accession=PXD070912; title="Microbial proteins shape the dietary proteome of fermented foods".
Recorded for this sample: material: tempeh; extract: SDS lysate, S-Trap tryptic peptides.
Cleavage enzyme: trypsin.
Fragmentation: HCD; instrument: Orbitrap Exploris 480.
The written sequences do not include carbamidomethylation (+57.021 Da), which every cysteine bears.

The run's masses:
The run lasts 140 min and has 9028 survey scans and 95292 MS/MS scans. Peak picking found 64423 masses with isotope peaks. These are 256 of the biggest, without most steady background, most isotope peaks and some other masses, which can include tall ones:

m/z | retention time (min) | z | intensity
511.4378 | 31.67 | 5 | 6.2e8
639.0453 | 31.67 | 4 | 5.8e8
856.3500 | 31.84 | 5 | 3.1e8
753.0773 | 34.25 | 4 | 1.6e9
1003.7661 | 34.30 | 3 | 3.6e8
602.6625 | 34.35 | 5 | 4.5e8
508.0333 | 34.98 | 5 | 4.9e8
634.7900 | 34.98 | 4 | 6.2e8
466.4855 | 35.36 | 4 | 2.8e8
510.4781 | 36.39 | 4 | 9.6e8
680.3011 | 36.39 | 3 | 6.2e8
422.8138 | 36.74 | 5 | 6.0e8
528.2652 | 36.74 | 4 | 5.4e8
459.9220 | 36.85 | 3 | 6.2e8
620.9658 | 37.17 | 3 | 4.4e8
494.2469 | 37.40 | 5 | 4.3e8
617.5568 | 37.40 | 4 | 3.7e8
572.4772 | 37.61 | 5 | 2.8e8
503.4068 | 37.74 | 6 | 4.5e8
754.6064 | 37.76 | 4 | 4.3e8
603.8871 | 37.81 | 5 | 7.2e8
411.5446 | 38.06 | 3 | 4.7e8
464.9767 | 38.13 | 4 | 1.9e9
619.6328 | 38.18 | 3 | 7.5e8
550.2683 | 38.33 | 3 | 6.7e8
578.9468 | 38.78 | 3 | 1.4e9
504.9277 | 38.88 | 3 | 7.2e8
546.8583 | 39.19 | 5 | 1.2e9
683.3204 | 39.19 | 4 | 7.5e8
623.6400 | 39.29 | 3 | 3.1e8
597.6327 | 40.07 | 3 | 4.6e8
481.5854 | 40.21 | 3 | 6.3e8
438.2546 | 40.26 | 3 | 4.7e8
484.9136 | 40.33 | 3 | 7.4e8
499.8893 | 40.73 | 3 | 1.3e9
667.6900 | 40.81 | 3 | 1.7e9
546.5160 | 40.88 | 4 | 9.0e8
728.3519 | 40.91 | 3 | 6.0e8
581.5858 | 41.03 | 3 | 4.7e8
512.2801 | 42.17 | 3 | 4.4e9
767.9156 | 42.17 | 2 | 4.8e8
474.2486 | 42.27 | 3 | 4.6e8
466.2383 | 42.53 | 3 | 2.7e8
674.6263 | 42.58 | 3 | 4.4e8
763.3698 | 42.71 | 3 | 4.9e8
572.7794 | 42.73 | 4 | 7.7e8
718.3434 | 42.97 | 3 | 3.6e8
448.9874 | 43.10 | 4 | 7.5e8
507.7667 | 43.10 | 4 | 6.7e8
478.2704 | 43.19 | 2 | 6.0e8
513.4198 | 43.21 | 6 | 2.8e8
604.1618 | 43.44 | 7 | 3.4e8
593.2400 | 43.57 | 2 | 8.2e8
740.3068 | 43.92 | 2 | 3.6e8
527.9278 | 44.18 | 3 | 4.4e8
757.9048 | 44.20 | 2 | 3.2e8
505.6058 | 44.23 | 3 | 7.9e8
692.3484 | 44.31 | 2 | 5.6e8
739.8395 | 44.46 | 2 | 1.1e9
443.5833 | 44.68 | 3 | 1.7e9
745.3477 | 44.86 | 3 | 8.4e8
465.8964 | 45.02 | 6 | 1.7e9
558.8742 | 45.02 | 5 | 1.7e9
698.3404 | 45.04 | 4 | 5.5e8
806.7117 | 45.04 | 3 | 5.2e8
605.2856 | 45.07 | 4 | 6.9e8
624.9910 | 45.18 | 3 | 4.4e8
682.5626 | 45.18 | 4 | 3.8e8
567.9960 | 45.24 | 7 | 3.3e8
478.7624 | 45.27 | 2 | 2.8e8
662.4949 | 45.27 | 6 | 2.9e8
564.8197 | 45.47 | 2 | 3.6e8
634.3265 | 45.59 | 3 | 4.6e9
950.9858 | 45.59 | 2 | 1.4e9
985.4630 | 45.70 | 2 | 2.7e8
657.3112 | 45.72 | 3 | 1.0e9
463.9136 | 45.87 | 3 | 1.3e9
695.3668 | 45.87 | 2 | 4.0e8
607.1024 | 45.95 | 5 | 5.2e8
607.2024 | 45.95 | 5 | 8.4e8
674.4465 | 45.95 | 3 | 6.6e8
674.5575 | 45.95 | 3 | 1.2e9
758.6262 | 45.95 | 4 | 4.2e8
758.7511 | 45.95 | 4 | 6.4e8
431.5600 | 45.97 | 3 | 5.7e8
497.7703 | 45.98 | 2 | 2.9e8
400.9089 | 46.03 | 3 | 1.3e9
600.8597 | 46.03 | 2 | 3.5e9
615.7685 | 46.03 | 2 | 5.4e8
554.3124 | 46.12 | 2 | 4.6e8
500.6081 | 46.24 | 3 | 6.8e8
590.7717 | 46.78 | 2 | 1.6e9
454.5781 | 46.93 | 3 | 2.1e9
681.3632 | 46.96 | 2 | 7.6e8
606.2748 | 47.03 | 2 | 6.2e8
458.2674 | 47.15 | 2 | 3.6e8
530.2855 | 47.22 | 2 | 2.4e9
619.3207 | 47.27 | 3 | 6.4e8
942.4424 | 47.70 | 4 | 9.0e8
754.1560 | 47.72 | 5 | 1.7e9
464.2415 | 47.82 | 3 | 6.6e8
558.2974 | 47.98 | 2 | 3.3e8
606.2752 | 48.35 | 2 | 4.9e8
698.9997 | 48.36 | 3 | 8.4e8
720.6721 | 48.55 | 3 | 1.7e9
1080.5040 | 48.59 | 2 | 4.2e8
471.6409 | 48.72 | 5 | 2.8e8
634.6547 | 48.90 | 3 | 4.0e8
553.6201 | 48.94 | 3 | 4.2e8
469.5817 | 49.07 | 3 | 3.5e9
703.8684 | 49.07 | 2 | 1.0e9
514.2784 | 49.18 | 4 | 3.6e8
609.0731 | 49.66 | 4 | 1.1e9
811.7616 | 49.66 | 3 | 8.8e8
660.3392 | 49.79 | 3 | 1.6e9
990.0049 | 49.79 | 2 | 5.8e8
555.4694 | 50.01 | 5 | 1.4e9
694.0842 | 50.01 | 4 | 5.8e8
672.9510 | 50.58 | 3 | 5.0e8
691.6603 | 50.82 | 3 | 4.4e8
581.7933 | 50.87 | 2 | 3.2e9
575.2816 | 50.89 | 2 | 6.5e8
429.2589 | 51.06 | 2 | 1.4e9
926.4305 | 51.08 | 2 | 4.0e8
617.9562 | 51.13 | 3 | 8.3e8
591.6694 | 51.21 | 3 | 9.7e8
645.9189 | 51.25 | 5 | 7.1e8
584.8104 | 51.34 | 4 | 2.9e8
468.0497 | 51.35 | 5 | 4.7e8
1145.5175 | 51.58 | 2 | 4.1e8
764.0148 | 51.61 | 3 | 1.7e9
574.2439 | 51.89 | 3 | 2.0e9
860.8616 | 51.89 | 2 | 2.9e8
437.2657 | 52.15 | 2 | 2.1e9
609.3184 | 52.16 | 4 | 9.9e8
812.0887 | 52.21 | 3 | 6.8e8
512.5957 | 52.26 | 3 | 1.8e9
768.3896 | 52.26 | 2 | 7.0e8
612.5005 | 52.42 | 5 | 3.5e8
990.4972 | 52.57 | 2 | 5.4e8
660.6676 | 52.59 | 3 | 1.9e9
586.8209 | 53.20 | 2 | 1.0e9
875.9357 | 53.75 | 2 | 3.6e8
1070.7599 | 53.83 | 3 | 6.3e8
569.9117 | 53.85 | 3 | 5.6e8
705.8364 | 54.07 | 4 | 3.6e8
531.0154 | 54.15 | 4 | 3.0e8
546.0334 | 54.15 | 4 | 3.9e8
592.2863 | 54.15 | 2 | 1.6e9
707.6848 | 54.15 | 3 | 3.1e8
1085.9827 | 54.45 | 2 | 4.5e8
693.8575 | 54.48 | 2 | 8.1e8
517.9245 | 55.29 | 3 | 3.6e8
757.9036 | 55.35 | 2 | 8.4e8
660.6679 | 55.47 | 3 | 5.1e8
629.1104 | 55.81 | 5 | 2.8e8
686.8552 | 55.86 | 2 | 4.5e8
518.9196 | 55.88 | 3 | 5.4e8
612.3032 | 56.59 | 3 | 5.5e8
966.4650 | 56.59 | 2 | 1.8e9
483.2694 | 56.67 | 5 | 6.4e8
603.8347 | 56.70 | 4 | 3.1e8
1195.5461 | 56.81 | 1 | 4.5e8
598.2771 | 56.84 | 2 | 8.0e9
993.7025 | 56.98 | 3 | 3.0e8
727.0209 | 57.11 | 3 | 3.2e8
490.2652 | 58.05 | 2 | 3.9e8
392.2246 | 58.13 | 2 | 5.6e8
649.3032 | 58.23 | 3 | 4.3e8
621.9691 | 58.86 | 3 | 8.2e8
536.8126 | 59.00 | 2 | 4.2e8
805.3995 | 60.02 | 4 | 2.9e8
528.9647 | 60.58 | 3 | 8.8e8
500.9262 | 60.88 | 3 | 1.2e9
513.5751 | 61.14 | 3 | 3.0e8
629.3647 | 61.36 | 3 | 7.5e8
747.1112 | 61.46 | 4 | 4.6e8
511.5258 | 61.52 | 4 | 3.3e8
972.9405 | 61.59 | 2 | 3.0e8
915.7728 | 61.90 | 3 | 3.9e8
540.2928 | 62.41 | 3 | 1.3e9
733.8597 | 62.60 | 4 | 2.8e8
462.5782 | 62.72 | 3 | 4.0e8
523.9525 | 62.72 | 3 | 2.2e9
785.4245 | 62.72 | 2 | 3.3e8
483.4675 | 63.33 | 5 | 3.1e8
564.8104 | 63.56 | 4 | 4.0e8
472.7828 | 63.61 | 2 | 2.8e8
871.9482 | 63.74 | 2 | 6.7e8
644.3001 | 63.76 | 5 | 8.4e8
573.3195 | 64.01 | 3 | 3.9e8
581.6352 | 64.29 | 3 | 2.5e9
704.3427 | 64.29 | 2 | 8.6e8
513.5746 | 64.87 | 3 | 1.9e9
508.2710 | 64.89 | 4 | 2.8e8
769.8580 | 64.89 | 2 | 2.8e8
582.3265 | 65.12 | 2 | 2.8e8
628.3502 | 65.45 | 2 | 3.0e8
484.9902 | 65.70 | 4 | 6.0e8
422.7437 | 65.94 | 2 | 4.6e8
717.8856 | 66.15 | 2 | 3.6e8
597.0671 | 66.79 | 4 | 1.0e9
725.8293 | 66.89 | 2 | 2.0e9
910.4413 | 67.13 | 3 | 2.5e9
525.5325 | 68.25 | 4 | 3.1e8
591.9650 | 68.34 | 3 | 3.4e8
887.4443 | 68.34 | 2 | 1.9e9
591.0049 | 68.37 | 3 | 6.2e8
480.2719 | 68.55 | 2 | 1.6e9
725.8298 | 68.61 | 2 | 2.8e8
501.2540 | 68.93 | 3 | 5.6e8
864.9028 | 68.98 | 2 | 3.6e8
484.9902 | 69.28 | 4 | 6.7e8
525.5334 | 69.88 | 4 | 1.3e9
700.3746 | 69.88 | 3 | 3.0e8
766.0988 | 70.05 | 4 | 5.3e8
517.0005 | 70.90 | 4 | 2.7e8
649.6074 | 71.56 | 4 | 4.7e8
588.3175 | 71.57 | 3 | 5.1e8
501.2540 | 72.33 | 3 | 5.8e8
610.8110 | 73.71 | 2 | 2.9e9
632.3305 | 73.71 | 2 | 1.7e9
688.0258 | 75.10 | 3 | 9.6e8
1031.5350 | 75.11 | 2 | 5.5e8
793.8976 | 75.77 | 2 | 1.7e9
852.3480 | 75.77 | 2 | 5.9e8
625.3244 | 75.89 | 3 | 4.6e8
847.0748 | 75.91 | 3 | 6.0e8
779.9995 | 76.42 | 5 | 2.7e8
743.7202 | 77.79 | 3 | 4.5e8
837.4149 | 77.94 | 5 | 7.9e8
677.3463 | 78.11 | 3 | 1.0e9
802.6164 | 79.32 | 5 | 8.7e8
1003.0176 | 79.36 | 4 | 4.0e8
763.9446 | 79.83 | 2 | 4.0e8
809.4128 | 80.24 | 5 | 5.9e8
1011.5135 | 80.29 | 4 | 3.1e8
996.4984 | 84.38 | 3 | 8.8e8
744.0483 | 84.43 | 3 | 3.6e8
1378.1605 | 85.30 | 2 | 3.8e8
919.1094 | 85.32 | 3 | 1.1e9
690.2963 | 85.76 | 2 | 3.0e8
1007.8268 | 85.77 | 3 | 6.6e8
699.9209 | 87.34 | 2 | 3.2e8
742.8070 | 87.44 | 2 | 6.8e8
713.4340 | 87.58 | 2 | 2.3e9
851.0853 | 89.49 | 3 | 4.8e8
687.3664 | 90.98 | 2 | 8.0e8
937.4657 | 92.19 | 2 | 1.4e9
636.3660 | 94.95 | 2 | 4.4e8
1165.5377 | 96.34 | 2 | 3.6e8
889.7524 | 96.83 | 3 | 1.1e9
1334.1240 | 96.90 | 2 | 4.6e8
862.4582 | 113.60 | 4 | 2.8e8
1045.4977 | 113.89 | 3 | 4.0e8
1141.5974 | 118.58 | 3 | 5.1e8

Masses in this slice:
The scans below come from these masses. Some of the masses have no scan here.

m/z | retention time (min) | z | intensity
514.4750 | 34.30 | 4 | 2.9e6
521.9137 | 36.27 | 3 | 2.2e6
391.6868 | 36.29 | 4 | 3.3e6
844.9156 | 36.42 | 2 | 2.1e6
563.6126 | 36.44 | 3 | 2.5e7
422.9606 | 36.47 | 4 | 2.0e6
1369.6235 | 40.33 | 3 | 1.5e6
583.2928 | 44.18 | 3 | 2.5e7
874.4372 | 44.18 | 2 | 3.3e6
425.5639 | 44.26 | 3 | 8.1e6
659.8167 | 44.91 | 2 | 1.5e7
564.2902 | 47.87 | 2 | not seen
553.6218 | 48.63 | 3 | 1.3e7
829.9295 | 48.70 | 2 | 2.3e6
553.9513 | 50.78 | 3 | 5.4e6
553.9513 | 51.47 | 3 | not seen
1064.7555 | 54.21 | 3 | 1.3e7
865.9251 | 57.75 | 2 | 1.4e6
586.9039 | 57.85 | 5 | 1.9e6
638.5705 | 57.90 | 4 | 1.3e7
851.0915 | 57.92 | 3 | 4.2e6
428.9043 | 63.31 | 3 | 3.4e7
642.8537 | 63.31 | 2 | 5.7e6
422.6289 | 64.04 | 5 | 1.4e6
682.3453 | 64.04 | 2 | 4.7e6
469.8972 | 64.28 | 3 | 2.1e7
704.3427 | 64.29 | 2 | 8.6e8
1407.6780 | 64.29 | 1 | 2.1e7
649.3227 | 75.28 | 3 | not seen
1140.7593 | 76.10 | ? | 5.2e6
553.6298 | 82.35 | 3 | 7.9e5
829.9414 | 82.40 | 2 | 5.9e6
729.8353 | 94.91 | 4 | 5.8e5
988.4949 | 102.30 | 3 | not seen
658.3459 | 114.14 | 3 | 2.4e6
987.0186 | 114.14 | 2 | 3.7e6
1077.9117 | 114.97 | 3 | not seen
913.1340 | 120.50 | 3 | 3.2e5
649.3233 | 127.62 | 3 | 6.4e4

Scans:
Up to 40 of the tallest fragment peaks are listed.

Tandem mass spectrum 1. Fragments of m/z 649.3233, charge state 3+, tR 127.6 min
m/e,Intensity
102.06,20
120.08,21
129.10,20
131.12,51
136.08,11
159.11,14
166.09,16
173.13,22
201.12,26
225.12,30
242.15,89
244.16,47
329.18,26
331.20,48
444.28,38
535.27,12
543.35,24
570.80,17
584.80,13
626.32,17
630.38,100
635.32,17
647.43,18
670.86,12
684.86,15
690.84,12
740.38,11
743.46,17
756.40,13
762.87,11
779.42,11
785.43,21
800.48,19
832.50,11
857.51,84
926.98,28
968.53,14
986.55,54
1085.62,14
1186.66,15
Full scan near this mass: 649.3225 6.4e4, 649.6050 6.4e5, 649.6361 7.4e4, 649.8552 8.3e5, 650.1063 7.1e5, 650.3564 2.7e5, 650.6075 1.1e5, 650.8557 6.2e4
Assigned peaks: Imm-E at 102.06; Imm-Y at 136.08
Likeliest peptide: TTQ[Deamidated]LPHYVLESEVESGR (prob. 0.25) or TADMLDFLHYIFGFQK (prob. 0.15) or TTQLPHYVLESEVESGR isolated at M+1 (prob. 0.05)

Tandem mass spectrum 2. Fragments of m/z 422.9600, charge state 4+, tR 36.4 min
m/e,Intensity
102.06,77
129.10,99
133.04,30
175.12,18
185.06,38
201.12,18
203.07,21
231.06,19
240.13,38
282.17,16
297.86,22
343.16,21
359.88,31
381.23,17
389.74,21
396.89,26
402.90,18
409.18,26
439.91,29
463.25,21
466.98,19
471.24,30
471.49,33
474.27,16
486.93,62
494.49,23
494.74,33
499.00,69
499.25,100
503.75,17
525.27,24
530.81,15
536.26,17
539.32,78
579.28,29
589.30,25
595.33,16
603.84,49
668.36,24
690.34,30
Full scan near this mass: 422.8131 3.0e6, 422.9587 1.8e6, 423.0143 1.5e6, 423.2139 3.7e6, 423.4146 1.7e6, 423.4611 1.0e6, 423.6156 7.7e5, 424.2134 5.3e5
Assigned peaks: y1 at 175.12; y4 at 474.27; y5 at 589.30; y6 at 690.34; y12+++ at 463.25; y13+++ at 486.93; y14+++ at 525.27; b2 at 231.06; a2 at 203.07; Imm-E at 102.06
Likeliest peptide: DDADRVAQKTDEAVR (prob. 0.99)

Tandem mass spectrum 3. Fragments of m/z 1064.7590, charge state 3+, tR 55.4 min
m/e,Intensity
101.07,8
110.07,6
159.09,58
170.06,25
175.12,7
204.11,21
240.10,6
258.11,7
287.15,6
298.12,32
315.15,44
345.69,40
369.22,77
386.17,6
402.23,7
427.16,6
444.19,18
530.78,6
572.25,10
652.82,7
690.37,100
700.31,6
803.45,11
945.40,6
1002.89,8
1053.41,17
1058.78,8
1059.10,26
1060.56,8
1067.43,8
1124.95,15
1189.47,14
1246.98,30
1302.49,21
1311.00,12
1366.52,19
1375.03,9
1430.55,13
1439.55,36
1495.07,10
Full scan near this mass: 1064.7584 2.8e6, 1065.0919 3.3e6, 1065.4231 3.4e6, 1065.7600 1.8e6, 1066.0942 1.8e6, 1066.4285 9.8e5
Assigned peaks: y9++ at 572.25; precursor-H2O+++ at 1058.78; precursor-NH3+++ at 1059.10; Imm-Q at 101.07
Likeliest peptide: DEIEEQPEEEEDGEDLYNDNFLDDYK (prob. 0.50)

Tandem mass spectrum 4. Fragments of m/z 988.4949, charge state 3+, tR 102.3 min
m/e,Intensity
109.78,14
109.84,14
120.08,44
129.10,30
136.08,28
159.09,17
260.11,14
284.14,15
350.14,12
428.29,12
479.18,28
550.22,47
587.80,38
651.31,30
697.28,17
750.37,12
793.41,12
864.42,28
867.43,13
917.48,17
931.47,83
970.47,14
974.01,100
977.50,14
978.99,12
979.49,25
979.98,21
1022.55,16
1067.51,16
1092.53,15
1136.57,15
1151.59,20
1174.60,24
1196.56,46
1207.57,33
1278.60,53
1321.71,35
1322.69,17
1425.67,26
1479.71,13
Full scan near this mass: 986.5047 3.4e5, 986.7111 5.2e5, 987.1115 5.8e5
Assigned peaks: y8 at 1022.55; y9 at 1151.59; y11 at 1321.71; y24++ at 1425.67; b8 at 867.43; b10 at 1067.51; b11 at 1196.56; b13 at 1479.71; y1-H2O at 129.10; internal EQEY at 550.22; Imm-F at 120.08; Imm-Y at 136.08; Imm-W at 159.09
Likeliest peptide: IFSHPDVAAEEPWYGIEQEYTLLQK (prob. 0.90)

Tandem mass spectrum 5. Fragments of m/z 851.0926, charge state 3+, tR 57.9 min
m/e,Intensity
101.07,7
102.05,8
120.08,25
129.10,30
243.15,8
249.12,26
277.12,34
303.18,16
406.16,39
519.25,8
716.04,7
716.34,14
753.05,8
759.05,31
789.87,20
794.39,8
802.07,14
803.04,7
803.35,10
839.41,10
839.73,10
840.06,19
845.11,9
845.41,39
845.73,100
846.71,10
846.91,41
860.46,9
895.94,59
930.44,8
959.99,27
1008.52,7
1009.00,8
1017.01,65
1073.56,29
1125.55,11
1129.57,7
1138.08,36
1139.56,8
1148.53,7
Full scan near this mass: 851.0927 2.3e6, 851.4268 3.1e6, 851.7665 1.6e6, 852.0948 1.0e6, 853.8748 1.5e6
Assigned peaks: y2 at 303.18; y8 at 930.44; y12++ at 716.34; y13++ at 789.87; y15++ at 895.94; y16++ at 959.99; y17++ at 1017.01; y18++ at 1073.56; y18+++ at 716.04; y19++ at 1138.08; y19+++ at 759.05; y20+++ at 802.07; b2 at 277.12; b3 at 406.16; b4 at 519.25; b7 at 860.46; y17-NH3++ at 1008.52; y19-NH3++ at 1129.57; a2 at 249.12; precursor-NH3+++ at 845.41; internal NK at 243.15; Imm-Q at 101.07; Imm-E at 102.05; Imm-F at 120.08
Likeliest peptide: FEEINKVLFSREEGQQQGEQR (prob. 0.99)

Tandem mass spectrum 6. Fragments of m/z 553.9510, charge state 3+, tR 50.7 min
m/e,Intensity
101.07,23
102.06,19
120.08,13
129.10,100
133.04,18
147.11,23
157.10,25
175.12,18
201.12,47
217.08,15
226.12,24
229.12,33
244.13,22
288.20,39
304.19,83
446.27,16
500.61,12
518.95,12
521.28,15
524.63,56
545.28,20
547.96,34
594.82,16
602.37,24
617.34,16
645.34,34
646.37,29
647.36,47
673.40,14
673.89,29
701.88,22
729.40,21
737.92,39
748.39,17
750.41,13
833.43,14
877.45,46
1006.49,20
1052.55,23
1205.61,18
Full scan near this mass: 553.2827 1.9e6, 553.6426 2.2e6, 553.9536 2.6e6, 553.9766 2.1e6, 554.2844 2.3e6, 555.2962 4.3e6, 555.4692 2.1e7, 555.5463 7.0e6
Assigned peaks: y1 at 147.11; y9++ at 545.28; y10++ at 594.82; y11++ at 645.34; y12++ at 701.88; y13++ at 750.41; y13+++ at 500.61; b9++ at 521.28; y1-H2O at 129.10; y2-H2O at 244.13; a1 at 133.04; Imm-Q at 101.07; Imm-E at 102.06
Likeliest peptide: CPLTVVQSRN[Deamidated]ELDK (prob. 0.80) or CPLTVVQ[Deamidated]SRNELDK (prob. 0.15)
Too few site-determining ions to place the modification firmly.

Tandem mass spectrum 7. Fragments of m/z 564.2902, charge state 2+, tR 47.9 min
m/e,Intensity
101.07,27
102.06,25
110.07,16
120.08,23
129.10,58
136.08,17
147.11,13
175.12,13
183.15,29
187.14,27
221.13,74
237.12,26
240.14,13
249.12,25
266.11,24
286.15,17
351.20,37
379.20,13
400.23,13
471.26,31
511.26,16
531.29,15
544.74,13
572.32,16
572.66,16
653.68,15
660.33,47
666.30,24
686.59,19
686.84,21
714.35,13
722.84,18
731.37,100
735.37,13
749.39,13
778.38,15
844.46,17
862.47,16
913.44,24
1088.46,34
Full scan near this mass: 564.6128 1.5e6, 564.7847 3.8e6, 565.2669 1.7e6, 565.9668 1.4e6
Assigned peaks: y1 at 175.12; y4 at 531.29; y5 at 660.33; y6 at 731.37; y7 at 844.46; y8++ at 471.26; b3-H2O at 266.11; b4-H2O at 379.20; a1 at 102.06
Likeliest peptide: EGPLAEENLR (prob. 0.99)

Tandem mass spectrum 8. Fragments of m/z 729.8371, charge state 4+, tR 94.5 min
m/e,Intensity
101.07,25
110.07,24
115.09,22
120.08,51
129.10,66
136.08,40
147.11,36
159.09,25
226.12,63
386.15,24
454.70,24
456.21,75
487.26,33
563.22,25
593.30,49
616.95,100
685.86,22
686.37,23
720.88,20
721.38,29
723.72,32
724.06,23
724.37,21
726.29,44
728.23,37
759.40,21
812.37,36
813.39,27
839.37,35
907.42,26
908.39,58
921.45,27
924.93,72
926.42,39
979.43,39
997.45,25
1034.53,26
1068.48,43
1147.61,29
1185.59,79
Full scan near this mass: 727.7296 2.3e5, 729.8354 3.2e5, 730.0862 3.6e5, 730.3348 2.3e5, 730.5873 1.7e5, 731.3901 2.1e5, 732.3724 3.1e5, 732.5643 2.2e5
Assigned peaks: y1 at 147.11; y8++ at 487.26; y10 at 1185.59; y10++ at 593.30; y13++ at 812.37; y15++ at 924.93; y15+++ at 616.95; b4 at 563.22; b5 at 726.29; b6 at 839.37; b7 at 926.42; b8 at 997.45; b9 at 1068.48; y1-H2O at 129.10; b7-H2O at 908.39; b7-H2O++ at 454.70; b8-H2O at 979.43; internal PQ at 226.12; internal PQC at 386.15; Imm-Q at 101.07; Imm-H at 110.07; Imm-F at 120.08; Imm-Y at 136.08
Likeliest peptide: DHYFYLSAAPQCFMPDYHLDNAIK (prob. 0.90)

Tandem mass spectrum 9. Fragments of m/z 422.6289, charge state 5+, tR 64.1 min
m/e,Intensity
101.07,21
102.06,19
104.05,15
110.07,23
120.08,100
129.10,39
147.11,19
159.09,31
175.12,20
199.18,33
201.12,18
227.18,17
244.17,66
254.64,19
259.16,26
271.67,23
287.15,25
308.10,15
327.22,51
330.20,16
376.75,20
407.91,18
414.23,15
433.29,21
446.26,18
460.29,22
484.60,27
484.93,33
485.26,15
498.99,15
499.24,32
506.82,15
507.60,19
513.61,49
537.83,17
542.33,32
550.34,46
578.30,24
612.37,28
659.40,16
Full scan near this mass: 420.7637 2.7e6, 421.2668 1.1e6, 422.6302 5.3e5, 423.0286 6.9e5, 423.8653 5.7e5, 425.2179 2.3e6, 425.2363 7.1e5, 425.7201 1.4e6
Assigned peaks: y1 at 175.12; y4 at 460.29; y9++ at 537.83; y10+++ at 407.91; y11+++ at 446.26; y12+++ at 484.60; y13+++ at 513.61; b2 at 227.18; a2 at 199.18; Imm-Q at 101.07; Imm-H at 110.07; Imm-F at 120.08; y12+++ isotope at 484.93
Likeliest peptide: LLDQTSDDFHKVLHTAIR (prob. 0.90)

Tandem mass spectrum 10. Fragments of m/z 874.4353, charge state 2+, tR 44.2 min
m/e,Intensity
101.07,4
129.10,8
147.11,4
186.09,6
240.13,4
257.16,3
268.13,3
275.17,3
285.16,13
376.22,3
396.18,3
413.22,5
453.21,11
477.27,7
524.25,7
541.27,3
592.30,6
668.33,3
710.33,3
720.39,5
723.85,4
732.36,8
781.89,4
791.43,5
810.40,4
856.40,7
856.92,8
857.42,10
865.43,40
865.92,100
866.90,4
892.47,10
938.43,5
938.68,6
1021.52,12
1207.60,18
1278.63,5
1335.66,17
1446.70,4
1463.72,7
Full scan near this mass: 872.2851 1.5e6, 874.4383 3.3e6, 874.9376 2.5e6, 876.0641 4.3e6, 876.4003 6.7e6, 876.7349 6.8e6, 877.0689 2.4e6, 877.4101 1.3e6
Assigned peaks: y1 at 147.11; y2 at 275.17; y3 at 376.22; y4 at 477.27; y5 at 592.30; y6 at 720.39; y7 at 791.43; y8 at 892.47; y9 at 1021.52; y10 at 1207.60; y11 at 1278.63; y12 at 1335.66; y12++ at 668.33; y13 at 1463.72; y13++ at 732.36; y14++ at 781.89; y15++ at 810.40; b2 at 186.09; b3 at 285.16; b4 at 413.22; b6 at 541.27; b8 at 856.40; y1-H2O at 129.10; y13-NH3 at 1446.70; y13-NH3++ at 723.85; b3-NH3 at 268.13; b5-NH3 at 453.21; b6-NH3 at 524.25; b7-NH3 at 710.33; a1 at 101.07; a3 at 257.16; precursor-H2O++ at 865.43; precursor-NH3++ at 865.92
Likeliest peptide: QGVQGAWETAKDTTQK (prob. 0.99)

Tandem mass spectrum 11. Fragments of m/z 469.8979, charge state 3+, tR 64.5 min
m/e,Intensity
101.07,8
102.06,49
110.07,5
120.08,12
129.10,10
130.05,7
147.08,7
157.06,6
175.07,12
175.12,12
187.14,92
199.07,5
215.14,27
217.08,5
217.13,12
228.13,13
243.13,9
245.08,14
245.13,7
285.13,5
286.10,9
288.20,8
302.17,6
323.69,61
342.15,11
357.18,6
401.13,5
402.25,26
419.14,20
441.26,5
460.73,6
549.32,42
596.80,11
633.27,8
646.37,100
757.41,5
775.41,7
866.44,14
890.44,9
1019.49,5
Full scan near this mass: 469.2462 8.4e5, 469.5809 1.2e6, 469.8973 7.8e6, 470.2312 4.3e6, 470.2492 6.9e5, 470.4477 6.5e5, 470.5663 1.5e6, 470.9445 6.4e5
Assigned peaks: y1 at 175.12; y2 at 288.20; y3 at 402.25; y4 at 549.32; y5 at 646.37; y5++ at 323.69; y6 at 775.41; y7 at 890.44; y8 at 1019.49; b2 at 215.14; b3 at 302.17; b6 at 633.27; y6-H2O at 757.41; a2 at 187.14; internal SS-CO at 147.08; internal SS-H2O at 157.06; internal SS at 175.07; internal SE-H2O at 199.07; internal SE at 217.08; internal PF-CO at 217.13; internal NL at 228.13; internal ED at 245.08; internal PF at 245.13; internal SSED at 419.14; Imm-E at 102.06; Imm-F at 120.08
Likeliest peptide: TISSEDEPFNLR (prob. 0.99)

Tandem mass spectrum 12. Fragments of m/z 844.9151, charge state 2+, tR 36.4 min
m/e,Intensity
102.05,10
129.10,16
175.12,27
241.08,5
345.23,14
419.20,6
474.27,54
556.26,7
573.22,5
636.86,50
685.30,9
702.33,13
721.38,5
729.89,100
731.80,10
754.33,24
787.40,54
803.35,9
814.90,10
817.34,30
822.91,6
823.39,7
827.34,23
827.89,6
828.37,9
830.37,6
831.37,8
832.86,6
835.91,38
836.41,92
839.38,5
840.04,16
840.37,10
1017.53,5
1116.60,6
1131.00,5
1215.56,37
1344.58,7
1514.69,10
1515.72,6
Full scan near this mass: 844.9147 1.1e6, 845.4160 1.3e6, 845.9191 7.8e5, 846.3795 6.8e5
Assigned peaks: y1 at 175.12; y3 at 345.23; y4 at 474.27; y9 at 1017.53; y10 at 1116.60; y11++ at 636.86; y13++ at 729.89; y14++ at 787.40; b5 at 573.22; b11 at 1215.56; y13-NH3++ at 721.38; precursor-H2O++ at 835.91; precursor-NH3++ at 836.41; Imm-E at 102.05
Likeliest peptide: DDADRVAQKTDEAVR (prob. 0.99)

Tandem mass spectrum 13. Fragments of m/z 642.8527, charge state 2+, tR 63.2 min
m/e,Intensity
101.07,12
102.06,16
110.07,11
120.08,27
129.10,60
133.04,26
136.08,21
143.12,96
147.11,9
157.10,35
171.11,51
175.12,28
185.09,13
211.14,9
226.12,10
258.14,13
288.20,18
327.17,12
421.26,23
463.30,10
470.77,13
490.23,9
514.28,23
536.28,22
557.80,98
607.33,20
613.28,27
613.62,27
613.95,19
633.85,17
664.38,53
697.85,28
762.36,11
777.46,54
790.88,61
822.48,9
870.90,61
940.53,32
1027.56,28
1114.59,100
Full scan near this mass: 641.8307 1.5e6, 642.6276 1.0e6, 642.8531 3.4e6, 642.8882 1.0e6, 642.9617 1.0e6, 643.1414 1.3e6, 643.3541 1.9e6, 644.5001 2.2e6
Assigned peaks: y1 at 175.12; y3 at 421.26; y4 at 536.28; y5 at 664.38; y6 at 777.46; y7 at 940.53; y7++ at 470.77; y8 at 1027.56; y8++ at 514.28; y9 at 1114.59; y9++ at 557.80; y10++ at 607.33; b2 at 171.11; b3 at 258.14; b4-H2O at 327.17; b5-H2O at 490.23; a2 at 143.12; precursor-H2O++ at 633.85; Imm-F at 120.08; Imm-Y at 136.08
Likeliest peptide: AVSSYIKDVFR (prob. 0.99)

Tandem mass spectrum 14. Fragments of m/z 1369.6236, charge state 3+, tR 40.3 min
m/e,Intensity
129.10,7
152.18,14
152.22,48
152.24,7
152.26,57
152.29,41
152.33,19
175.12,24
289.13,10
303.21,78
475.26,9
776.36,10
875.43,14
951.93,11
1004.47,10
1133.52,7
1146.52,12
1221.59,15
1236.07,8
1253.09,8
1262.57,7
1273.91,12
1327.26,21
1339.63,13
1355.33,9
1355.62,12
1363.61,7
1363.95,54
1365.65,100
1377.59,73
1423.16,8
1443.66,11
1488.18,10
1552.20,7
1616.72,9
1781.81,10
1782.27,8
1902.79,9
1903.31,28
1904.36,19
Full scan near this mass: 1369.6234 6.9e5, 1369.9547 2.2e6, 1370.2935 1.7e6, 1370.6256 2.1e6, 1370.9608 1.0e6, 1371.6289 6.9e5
Assigned peaks: no ion series assigned
Likeliest peptide: no confident match

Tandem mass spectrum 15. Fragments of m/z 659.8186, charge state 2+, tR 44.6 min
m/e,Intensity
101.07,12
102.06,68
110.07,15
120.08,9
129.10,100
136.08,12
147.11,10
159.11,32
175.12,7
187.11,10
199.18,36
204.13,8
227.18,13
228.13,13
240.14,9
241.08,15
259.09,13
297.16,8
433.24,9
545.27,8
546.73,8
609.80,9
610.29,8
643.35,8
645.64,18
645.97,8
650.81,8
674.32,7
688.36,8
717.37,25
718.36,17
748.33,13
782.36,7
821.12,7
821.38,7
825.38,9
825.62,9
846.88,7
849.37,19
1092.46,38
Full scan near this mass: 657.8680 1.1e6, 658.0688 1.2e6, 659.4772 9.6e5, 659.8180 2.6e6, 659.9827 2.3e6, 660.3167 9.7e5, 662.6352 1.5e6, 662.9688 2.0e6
Assigned peaks: y1 at 147.11; y6 at 748.33; y7 at 849.37; y9 at 1092.46; y9++ at 546.73; b2 at 227.18; y1-H2O at 129.10; a2 at 199.18; precursor-H2O++ at 650.81; Imm-Q at 101.07; Imm-H at 110.07; Imm-F at 120.08
Likeliest peptide: LLDQTSDDFHK (prob. 0.90)

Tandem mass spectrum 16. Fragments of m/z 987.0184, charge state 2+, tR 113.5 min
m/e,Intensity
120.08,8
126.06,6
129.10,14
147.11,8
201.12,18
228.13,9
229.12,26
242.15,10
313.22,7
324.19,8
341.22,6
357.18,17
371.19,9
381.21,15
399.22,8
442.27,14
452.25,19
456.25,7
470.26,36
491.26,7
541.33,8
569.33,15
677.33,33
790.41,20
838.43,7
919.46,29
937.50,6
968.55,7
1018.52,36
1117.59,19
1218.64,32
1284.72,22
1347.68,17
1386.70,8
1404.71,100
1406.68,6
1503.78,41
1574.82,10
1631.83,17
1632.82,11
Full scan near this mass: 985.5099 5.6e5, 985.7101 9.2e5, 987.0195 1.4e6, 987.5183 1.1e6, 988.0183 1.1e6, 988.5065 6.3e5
Assigned peaks: y1 at 147.11; y4 at 491.26; y6 at 677.33; y7 at 790.41; y8 at 919.46; y9 at 1018.52; y10 at 1117.59; y11 at 1218.64; y12 at 1347.68; y13 at 1404.71; y14 at 1503.78; y15 at 1574.82; y16 at 1631.83; b2 at 229.12; b4 at 399.22; b5 at 470.26; b6 at 569.33; y1-H2O at 129.10; y13-H2O at 1386.70; b3-H2O at 324.19; b4-H2O at 381.21; b5-H2O at 452.25; b9-H2O at 838.43; b10-H2O at 937.50; a2 at 201.12; a5 at 442.27; a6 at 541.33; internal GAV at 228.13; internal LGA at 242.15; internal VLGA at 341.22; internal AVGE at 357.18
Likeliest peptide: EVLGAVGETVVEIGENMVK (prob. 0.99)

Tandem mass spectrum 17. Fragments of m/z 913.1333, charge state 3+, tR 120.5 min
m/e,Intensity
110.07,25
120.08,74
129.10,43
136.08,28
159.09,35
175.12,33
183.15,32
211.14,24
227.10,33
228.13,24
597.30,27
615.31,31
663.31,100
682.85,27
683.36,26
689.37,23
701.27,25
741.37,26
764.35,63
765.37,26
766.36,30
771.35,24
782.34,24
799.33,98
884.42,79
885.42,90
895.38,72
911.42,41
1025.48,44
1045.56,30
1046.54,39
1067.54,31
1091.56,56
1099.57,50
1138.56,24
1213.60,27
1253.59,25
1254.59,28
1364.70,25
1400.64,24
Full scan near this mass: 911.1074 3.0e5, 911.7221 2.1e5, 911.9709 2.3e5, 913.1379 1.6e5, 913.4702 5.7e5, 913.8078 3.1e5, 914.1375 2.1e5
Assigned peaks: y5 at 663.31; y6 at 764.35; y7 at 911.42; y8 at 1025.48; y9 at 1138.56; y10 at 1253.59; y11 at 1400.64; b6 at 615.31; y13-NH3++ at 771.35; b6-H2O at 597.30; Imm-F at 120.08; y10 isotope at 1254.59
Likeliest peptide: SVSQNVLPLLQSAFDLNFTPREFD (prob. 0.90)

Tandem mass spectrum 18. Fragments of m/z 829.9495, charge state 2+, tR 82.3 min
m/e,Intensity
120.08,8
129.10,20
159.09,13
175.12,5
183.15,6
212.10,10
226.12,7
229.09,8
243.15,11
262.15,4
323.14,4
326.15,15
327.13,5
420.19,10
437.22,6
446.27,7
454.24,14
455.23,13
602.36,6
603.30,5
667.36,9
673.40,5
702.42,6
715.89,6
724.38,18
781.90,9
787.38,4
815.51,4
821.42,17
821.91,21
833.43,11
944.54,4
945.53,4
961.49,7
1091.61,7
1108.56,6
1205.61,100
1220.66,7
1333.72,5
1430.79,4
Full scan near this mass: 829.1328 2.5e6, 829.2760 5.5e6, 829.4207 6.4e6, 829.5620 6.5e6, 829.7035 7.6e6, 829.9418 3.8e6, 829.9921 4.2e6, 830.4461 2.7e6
Assigned peaks: y7 at 702.42; y8 at 815.51; y9 at 944.54; y10 at 1091.61; y11 at 1220.66; y13 at 1430.79; y13++ at 715.89; b2 at 229.09; b3 at 326.15; y1-H2O at 129.10; Imm-F at 120.08
Likeliest peptide: NNPIEFELGTGQVIK (prob. 0.90)

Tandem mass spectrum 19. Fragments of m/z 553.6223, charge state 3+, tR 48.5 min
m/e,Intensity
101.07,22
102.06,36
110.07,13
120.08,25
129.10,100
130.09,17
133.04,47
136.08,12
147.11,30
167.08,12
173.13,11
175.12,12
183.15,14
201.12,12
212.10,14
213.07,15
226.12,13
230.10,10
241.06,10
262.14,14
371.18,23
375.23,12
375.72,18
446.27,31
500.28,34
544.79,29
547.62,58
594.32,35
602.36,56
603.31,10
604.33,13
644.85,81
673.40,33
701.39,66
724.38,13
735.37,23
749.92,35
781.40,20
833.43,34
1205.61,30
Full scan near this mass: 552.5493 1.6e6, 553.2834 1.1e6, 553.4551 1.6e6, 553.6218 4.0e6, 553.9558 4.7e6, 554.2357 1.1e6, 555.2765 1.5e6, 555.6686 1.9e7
Assigned peaks: y1 at 147.11; y2 at 262.14; y9++ at 544.79; y10++ at 594.32; y11++ at 644.85; y12++ at 701.39; y13++ at 749.92; y13+++ at 500.28; b3 at 371.18; y1-H2O at 129.10; y1-NH3 at 130.09; b7-NH3 at 781.40; a1 at 133.04; a2 at 230.10; precursor-H2O+++ at 547.62; internal TV-CO at 173.13; internal TV at 201.12; Imm-Q at 101.07; Imm-E at 102.06
Likeliest peptide: CPLTVVQSRNELDK (prob. 0.99)

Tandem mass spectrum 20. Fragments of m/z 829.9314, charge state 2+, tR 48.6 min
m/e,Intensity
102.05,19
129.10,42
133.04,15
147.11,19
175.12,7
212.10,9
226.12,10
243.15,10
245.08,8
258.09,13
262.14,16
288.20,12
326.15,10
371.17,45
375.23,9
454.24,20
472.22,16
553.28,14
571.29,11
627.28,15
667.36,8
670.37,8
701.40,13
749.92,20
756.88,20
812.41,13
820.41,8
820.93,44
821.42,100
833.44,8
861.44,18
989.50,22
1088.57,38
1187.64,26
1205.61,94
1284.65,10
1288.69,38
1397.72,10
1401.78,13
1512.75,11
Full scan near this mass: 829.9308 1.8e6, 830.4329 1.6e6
The same neutral mass as scan 19, at another charge and at about the same time. Shared peaks include scan 19's b3, y1, y2, y12++ and y13++.
Assigned peaks: y1 at 147.11; y2 at 262.14; y3 at 375.23; y7 at 861.44; y8 at 989.50; y9 at 1088.57; y10 at 1187.64; y11 at 1288.69; y12 at 1401.78; y12++ at 701.40; y13++ at 749.92; b2 at 258.09; b3 at 371.17; b4 at 472.22; b5 at 571.29; b6 at 670.37; b11 at 1284.65; b12 at 1397.72; b13 at 1512.75; b13++ at 756.88; y1-H2O at 129.10; b5-H2O at 553.28; a1 at 133.04; precursor-H2O++ at 820.93; precursor-NH3++ at 821.42; Imm-E at 102.05
Likeliest peptide: CPLTVVQSRNELDK (prob. 0.99)

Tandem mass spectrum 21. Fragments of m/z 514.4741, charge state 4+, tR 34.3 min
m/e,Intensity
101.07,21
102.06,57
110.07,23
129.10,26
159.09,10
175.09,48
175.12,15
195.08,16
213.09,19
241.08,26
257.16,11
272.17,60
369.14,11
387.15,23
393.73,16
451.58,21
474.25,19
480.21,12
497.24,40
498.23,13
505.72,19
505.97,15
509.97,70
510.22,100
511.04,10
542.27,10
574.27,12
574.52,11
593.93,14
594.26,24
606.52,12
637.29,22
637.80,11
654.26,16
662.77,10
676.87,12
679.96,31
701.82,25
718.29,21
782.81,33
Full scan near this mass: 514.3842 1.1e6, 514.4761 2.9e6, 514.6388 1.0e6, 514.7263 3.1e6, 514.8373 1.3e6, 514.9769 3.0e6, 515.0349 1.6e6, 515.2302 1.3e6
Assigned peaks: no ion series assigned
Likeliest peptide: unknown

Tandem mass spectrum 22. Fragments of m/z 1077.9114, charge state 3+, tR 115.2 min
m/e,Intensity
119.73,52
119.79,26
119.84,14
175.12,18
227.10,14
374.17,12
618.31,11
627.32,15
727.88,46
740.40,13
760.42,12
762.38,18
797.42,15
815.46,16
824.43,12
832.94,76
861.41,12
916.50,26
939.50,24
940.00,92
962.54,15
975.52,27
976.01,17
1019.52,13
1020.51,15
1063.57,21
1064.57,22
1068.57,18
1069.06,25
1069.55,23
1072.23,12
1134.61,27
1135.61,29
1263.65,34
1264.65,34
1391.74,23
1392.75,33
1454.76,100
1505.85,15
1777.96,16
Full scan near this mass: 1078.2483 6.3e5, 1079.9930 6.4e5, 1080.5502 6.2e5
Assigned peaks: y12 at 1454.76; y12++ at 727.88; b13++ at 627.32; b15++ at 740.40; b16++ at 797.42; b17++ at 832.94; b18 at 1777.96; b13-H2O++ at 618.31; b17-NH3++ at 824.43; precursor-NH3+++ at 1072.23
Likeliest peptide: DRPSIGNLAGANSLLNALPEEVIQHTFNLK (prob. 0.60)

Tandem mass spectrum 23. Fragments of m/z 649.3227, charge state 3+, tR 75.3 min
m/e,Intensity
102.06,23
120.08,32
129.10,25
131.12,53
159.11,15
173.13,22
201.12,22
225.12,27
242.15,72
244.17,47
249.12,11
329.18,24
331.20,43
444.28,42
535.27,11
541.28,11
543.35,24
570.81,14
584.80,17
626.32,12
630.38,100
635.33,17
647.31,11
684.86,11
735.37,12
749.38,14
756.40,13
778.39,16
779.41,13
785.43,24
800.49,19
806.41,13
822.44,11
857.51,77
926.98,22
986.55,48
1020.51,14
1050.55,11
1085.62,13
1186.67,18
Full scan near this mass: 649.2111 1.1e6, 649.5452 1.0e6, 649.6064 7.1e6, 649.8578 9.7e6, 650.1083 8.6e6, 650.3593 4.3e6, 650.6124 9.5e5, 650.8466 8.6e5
Assigned peaks: y1-H2O at 129.10; Imm-E at 102.06; Imm-F at 120.08
Likeliest peptide: RPFLSGEMTGNNRHSNK isolated at M+1 (prob. 0.10) or TTQLPHYVLESEVESGR isolated at M+1 (prob. 0.05) or TTQ[Deamidated]LPHYVLESEVESGR (prob. 0.05)

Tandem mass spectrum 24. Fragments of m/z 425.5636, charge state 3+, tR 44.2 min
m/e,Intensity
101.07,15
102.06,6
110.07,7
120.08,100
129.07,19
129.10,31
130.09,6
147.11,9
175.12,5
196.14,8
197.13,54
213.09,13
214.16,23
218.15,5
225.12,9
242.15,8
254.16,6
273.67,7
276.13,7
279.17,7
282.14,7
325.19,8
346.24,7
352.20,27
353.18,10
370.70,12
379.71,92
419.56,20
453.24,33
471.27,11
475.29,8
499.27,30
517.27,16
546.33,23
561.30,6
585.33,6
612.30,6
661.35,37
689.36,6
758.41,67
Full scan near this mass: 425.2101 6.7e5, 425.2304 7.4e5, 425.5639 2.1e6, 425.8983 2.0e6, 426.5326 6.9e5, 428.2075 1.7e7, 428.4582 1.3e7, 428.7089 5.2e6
Assigned peaks: y1 at 147.11; y2 at 218.15; y3 at 346.24; y4 at 475.29; y5 at 546.33; y5++ at 273.67; y6 at 661.35; y7 at 758.41; y7++ at 379.71; y8++ at 453.24; b2 at 242.15; b5 at 517.27; y1-H2O at 129.10; y1-NH3 at 130.09; y7-H2O++ at 370.70; b2-NH3 at 225.12; b3-NH3 at 282.14; b4-H2O at 352.20; b4-NH3 at 353.18; b5-H2O at 499.27; a1 at 101.07; a2 at 214.16; precursor-H2O+++ at 419.56; internal GA at 129.07; internal PD at 213.09; internal GAF at 276.13; internal PDAEKA at 612.30; Imm-E at 102.06; Imm-F at 120.08
Likeliest peptide: QIGAFPDAEKAK (prob. 0.99)

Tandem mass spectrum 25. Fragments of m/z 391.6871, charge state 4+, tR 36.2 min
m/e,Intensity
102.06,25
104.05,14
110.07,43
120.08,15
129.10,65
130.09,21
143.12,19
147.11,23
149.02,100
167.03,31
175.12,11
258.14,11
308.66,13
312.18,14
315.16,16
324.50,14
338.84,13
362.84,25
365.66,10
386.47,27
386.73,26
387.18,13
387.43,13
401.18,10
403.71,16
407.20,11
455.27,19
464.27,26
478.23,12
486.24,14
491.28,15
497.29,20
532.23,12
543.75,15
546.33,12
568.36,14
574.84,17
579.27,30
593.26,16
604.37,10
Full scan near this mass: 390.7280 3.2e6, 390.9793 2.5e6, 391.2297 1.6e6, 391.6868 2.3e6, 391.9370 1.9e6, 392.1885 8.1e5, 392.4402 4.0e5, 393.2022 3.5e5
Assigned peaks: y1 at 147.11; y3 at 407.20; y4 at 478.23; y5 at 593.26; y6++ at 365.66; y7++ at 401.18; y9++ at 532.23; b5++ at 308.66; b8++ at 486.24; b8+++ at 324.50; b9++ at 543.75; b9+++ at 362.84; b10++ at 579.27; y1-H2O at 129.10; y1-NH3 at 130.09; y2-H2O at 258.14; precursor-H2O++++ at 387.18; precursor-NH3++++ at 387.43; Imm-E at 102.06; Imm-M at 104.05; Imm-H at 110.07; Imm-F at 120.08
Likeliest peptide: DRTKDFAHDAMEK (prob. 0.99)

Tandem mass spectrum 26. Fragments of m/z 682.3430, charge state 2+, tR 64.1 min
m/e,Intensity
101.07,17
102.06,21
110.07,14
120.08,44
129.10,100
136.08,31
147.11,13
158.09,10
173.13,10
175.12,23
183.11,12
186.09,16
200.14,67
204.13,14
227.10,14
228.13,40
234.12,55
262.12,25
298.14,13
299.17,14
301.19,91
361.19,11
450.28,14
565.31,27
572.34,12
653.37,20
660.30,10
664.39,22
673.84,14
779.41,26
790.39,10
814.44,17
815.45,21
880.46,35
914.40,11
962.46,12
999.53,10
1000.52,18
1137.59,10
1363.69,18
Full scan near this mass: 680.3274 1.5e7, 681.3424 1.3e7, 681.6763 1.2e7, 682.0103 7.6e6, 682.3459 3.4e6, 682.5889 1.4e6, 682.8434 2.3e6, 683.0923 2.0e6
Assigned peaks: y1 at 175.12; y3 at 450.28; y4 at 565.31; y6 at 779.41; y7 at 880.46; y10 at 1137.59; b2 at 227.10; b3 at 298.14; b9 at 914.40; y1-NH3 at 158.09; precursor-NH3++ at 673.84; precursor at 1363.69; Imm-E at 102.06; Imm-F at 120.08
Likeliest peptide: PEASVTDVDFKR (prob. 0.99)

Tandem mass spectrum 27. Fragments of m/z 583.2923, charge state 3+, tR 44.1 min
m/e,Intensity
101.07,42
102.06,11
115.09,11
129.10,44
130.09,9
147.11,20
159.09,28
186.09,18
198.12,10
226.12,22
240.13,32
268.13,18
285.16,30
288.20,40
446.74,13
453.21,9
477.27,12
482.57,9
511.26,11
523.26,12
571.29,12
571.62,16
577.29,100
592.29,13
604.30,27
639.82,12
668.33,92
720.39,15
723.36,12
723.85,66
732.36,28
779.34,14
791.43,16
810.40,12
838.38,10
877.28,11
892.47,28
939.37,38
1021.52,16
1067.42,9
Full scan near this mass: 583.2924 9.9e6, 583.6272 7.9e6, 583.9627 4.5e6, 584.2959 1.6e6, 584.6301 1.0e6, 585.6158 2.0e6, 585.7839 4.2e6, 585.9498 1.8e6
Same neutral mass as scan 10, at another charge and at about the same time. The peaks in common include scan 10's y5, y6, y7, y8, y9, y12++, y13++ and y15++.
Assigned peaks: y1 at 147.11; y4 at 477.27; y5 at 592.29; y6 at 720.39; y7 at 791.43; y8 at 892.47; y8++ at 446.74; y9 at 1021.52; y9++ at 511.26; y10++ at 604.30; y11++ at 639.82; y12++ at 668.33; y13++ at 732.36; y15++ at 810.40; b2 at 186.09; b3 at 285.16; y1-H2O at 129.10; y1-NH3 at 130.09; y13-H2O++ at 723.36; y13-NH3++ at 723.85; b3-NH3 at 268.13; b5-NH3 at 453.21; b6-H2O at 523.26; b8-H2O at 838.38; a1 at 101.07; precursor-H2O+++ at 577.29; Imm-E at 102.06; Imm-W at 159.09
Likeliest peptide: QGVQGAWETAKDTTQK (prob. 0.99)

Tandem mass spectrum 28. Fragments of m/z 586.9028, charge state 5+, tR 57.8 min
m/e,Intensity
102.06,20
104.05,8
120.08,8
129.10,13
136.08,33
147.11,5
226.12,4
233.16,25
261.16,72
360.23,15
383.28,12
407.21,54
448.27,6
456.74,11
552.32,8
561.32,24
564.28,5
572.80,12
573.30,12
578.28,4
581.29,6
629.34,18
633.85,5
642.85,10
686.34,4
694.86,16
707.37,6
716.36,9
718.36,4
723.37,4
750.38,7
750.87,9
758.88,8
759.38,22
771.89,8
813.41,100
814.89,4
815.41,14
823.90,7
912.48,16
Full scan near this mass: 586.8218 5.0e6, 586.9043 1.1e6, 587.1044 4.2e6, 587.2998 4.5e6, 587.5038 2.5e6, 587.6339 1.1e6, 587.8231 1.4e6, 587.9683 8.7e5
Assigned peaks: y9++ at 572.80; y10++ at 629.34; y11++ at 694.86; y12++ at 759.38; y13++ at 823.90; b3 at 383.28; b8++ at 448.27; b10++ at 561.32; b11++ at 642.85; b12++ at 707.37; b13++ at 771.89; y9-NH3++ at 564.28; y11-NH3++ at 686.34; y12-H2O++ at 750.38; y12-NH3++ at 750.87; y13-H2O++ at 814.89; b6-H2O++ at 360.23; b10-H2O++ at 552.32; b11-H2O++ at 633.85; Imm-E at 102.06; Imm-M at 104.05; Imm-Y at 136.08; y9++ isotope at 573.30
Likeliest peptide: RLLPEKGTPEYEEMINNHEKAYLR (prob. 0.90)

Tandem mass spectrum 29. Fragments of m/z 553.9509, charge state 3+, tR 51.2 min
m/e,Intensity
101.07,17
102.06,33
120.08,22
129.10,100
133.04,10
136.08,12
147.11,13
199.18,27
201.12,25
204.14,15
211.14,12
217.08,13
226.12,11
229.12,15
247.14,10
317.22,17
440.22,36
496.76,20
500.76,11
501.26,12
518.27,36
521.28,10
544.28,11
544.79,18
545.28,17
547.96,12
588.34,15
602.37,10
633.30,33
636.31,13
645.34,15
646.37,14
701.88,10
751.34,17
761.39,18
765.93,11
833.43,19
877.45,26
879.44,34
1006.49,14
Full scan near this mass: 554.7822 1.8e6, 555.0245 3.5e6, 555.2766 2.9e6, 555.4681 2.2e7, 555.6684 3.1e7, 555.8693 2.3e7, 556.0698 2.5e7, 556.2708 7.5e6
Compared with scan 19, the neutral mass is about 0.99 Da heavier. Recurring here: scan 19's y1. Moved by the same mass, divided by the ion's charge: scan 19's y9++ to 545.28, y11++ to 645.34, y12++ to 701.88.
Assigned peaks: y1 at 147.11; y9++ at 545.28; y11++ at 645.34; y12++ at 701.88; b9++ at 521.28; y1-H2O at 129.10; a1 at 133.04; Imm-Q at 101.07; Imm-E at 102.06
Likeliest peptide: CPLTVVQSRN[Deamidated]ELDK (prob. 0.65) or CPLTVVQ[Deamidated]SRNELDK (prob. 0.10)
Too few site-determining ions to place the modification firmly.

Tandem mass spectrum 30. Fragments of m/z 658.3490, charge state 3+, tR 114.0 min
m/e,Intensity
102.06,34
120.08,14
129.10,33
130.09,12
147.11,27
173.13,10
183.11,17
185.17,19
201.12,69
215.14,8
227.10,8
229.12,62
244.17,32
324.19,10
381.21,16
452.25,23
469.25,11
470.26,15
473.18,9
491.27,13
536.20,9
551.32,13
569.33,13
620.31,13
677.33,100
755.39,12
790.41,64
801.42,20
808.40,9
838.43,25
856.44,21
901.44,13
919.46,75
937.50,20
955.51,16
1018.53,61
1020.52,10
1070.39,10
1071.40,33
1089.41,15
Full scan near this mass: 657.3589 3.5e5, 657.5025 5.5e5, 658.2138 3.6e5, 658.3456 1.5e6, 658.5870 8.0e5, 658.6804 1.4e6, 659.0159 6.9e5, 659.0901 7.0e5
The same neutral mass as scan 16, in a different charge state and at about the same time. The peaks in common include scan 16's b5, b6, y1, y4, y6, y7, y8 and y9.
Assigned peaks: y1 at 147.11; y4 at 491.27; y5 at 620.31; y6 at 677.33; y7 at 790.41; y8 at 919.46; y9 at 1018.53; b2 at 229.12; b5 at 470.26; b6 at 569.33; b8 at 755.39; b9 at 856.44; b10 at 955.51; y1-H2O at 129.10; y1-NH3 at 130.09; y8-H2O at 901.44; b3-H2O at 324.19; b4-H2O at 381.21; b5-H2O at 452.25; b6-H2O at 551.32; b9-H2O at 838.43; b10-H2O at 937.50; a1 at 102.06; a2 at 201.12
Likeliest peptide: EVLGAVGETVVEIGENMVK (prob. 0.99)

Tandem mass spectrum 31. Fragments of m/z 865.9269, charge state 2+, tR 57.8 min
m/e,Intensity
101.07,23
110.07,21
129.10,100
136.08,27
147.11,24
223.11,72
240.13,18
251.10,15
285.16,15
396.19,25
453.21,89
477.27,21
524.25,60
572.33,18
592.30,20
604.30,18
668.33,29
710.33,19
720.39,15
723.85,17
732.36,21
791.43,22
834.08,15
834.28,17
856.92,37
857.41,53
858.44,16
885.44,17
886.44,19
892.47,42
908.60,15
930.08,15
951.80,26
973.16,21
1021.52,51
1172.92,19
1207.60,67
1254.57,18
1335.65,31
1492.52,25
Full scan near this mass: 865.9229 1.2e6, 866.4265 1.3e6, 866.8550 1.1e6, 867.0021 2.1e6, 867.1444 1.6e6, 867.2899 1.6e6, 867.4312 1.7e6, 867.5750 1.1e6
Relative to scan 27, the neutral mass is about 17.02 Da lighter. Shared peaks include scan 27's y5, y6, y7, y8, y9, y10++, y12++ and y13++.
Assigned peaks: y1 at 147.11; y4 at 477.27; y5 at 592.30; y6 at 720.39; y7 at 791.43; y8 at 892.47; y9 at 1021.52; y10 at 1207.60; y10++ at 604.30; y12 at 1335.65; y12++ at 668.33; y13++ at 732.36; b4 at 396.19; b5 at 453.21; b6 at 524.25; b7 at 710.33; b12 at 1254.57; y1-H2O at 129.10; y13-NH3++ at 723.85; b3-NH3 at 251.10; a3 at 240.13; precursor-H2O++ at 856.92; precursor-NH3++ at 857.41; internal GVQ at 285.16; Imm-Q at 101.07
Likeliest peptide: [Gln->pyro-Glu]-QGVQGAWETAKDTTQK (prob. 0.99)

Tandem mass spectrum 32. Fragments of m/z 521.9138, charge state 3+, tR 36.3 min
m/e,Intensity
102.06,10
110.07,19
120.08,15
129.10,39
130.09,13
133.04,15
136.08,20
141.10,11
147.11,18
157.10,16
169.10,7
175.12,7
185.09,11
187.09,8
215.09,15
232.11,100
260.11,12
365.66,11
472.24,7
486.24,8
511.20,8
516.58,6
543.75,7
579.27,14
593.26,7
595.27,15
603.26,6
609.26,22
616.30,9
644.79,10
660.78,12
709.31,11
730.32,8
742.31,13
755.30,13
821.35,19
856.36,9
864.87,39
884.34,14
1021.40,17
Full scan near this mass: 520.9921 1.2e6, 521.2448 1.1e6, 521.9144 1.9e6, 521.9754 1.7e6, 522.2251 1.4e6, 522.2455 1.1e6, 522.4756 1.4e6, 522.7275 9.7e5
The same neutral mass as scan 25, in a different charge state and at about the same time. Recurring here: that scan's b8++, b9++, b10++, y1, y5 and y6++.
Assigned peaks: y1 at 147.11; y5 at 593.26; y6 at 730.32; y6++ at 365.66; b5 at 616.30; b8++ at 486.24; b9++ at 543.75; b10++ at 579.27; b11++ at 644.79; b12++ at 709.31; y1-H2O at 129.10; y1-NH3 at 130.09; Imm-E at 102.06; Imm-H at 110.07; Imm-F at 120.08
Likeliest peptide: DRTKDFAHDAMEK (prob. 0.99)
Further peaks fit a co-eluting peptide: CVPSGTYGNKHECPCYR/4 at m/z 521.97, with y1 at 175.12; b2 at 260.11; y4 at 595.27; y5 at 755.30; y6 at 884.34; y7 at 1021.40

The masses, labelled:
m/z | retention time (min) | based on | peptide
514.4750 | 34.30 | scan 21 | not assigned
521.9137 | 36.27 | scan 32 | DRTKDFAHDAMEK
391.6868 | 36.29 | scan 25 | DRTKDFAHDAMEK
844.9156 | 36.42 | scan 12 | DDADRVAQKTDEAVR
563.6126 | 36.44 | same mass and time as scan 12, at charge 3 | DDADRVAQKTDEAVR
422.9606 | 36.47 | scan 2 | DDADRVAQKTDEAVR
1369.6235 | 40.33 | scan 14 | not assigned
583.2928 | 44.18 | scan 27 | QGVQGAWETAKDTTQK
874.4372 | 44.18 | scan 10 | QGVQGAWETAKDTTQK
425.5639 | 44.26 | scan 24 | QIGAFPDAEKAK
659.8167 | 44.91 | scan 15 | LLDQTSDDFHK
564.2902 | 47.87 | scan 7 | EGPLAEENLR
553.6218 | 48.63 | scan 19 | CPLTVVQSRNELDK
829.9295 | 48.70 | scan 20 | CPLTVVQSRNELDK
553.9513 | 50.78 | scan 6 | CPLTVVQSRN[Deamidated]ELDK (site uncertain)
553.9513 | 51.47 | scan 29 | CPLTVVQSRN[Deamidated]ELDK (uncertain)
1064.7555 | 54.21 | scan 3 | DEIEEQPEEEEDGEDLYNDNFLDDYK (uncertain)
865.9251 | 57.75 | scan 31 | [Gln->pyro-Glu]-QGVQGAWETAKDTTQK
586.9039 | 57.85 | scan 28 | RLLPEKGTPEYEEMINNHEKAYLR
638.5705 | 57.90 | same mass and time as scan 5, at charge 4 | FEEINKVLFSREEGQQQGEQR
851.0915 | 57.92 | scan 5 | FEEINKVLFSREEGQQQGEQR
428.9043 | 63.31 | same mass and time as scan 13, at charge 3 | AVSSYIKDVFR
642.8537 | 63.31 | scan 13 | AVSSYIKDVFR
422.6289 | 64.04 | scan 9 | LLDQTSDDFHKVLHTAIR
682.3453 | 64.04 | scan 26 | PEASVTDVDFKR
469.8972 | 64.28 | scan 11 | TISSEDEPFNLR
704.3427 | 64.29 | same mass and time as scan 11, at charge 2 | TISSEDEPFNLR
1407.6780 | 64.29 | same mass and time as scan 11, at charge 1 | TISSEDEPFNLR
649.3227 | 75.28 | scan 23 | RPFLSGEMTGNNRHSNK isolated at M+1 (only a guess)
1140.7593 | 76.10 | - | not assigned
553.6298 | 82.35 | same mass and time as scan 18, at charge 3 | NNPIEFELGTGQVIK
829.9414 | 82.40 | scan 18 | NNPIEFELGTGQVIK
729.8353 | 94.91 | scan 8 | DHYFYLSAAPQCFMPDYHLDNAIK
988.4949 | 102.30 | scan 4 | IFSHPDVAAEEPWYGIEQEYTLLQK
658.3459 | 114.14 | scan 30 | EVLGAVGETVVEIGENMVK
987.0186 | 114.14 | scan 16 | EVLGAVGETVVEIGENMVK
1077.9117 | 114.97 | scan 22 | DRPSIGNLAGANSLLNALPEEVIQHTFNLK (uncertain)
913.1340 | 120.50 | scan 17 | SVSQNVLPLLQSAFDLNFTPREFD
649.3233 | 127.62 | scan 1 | TTQ[Deamidated]LPHYVLESEVESGR (only a guess)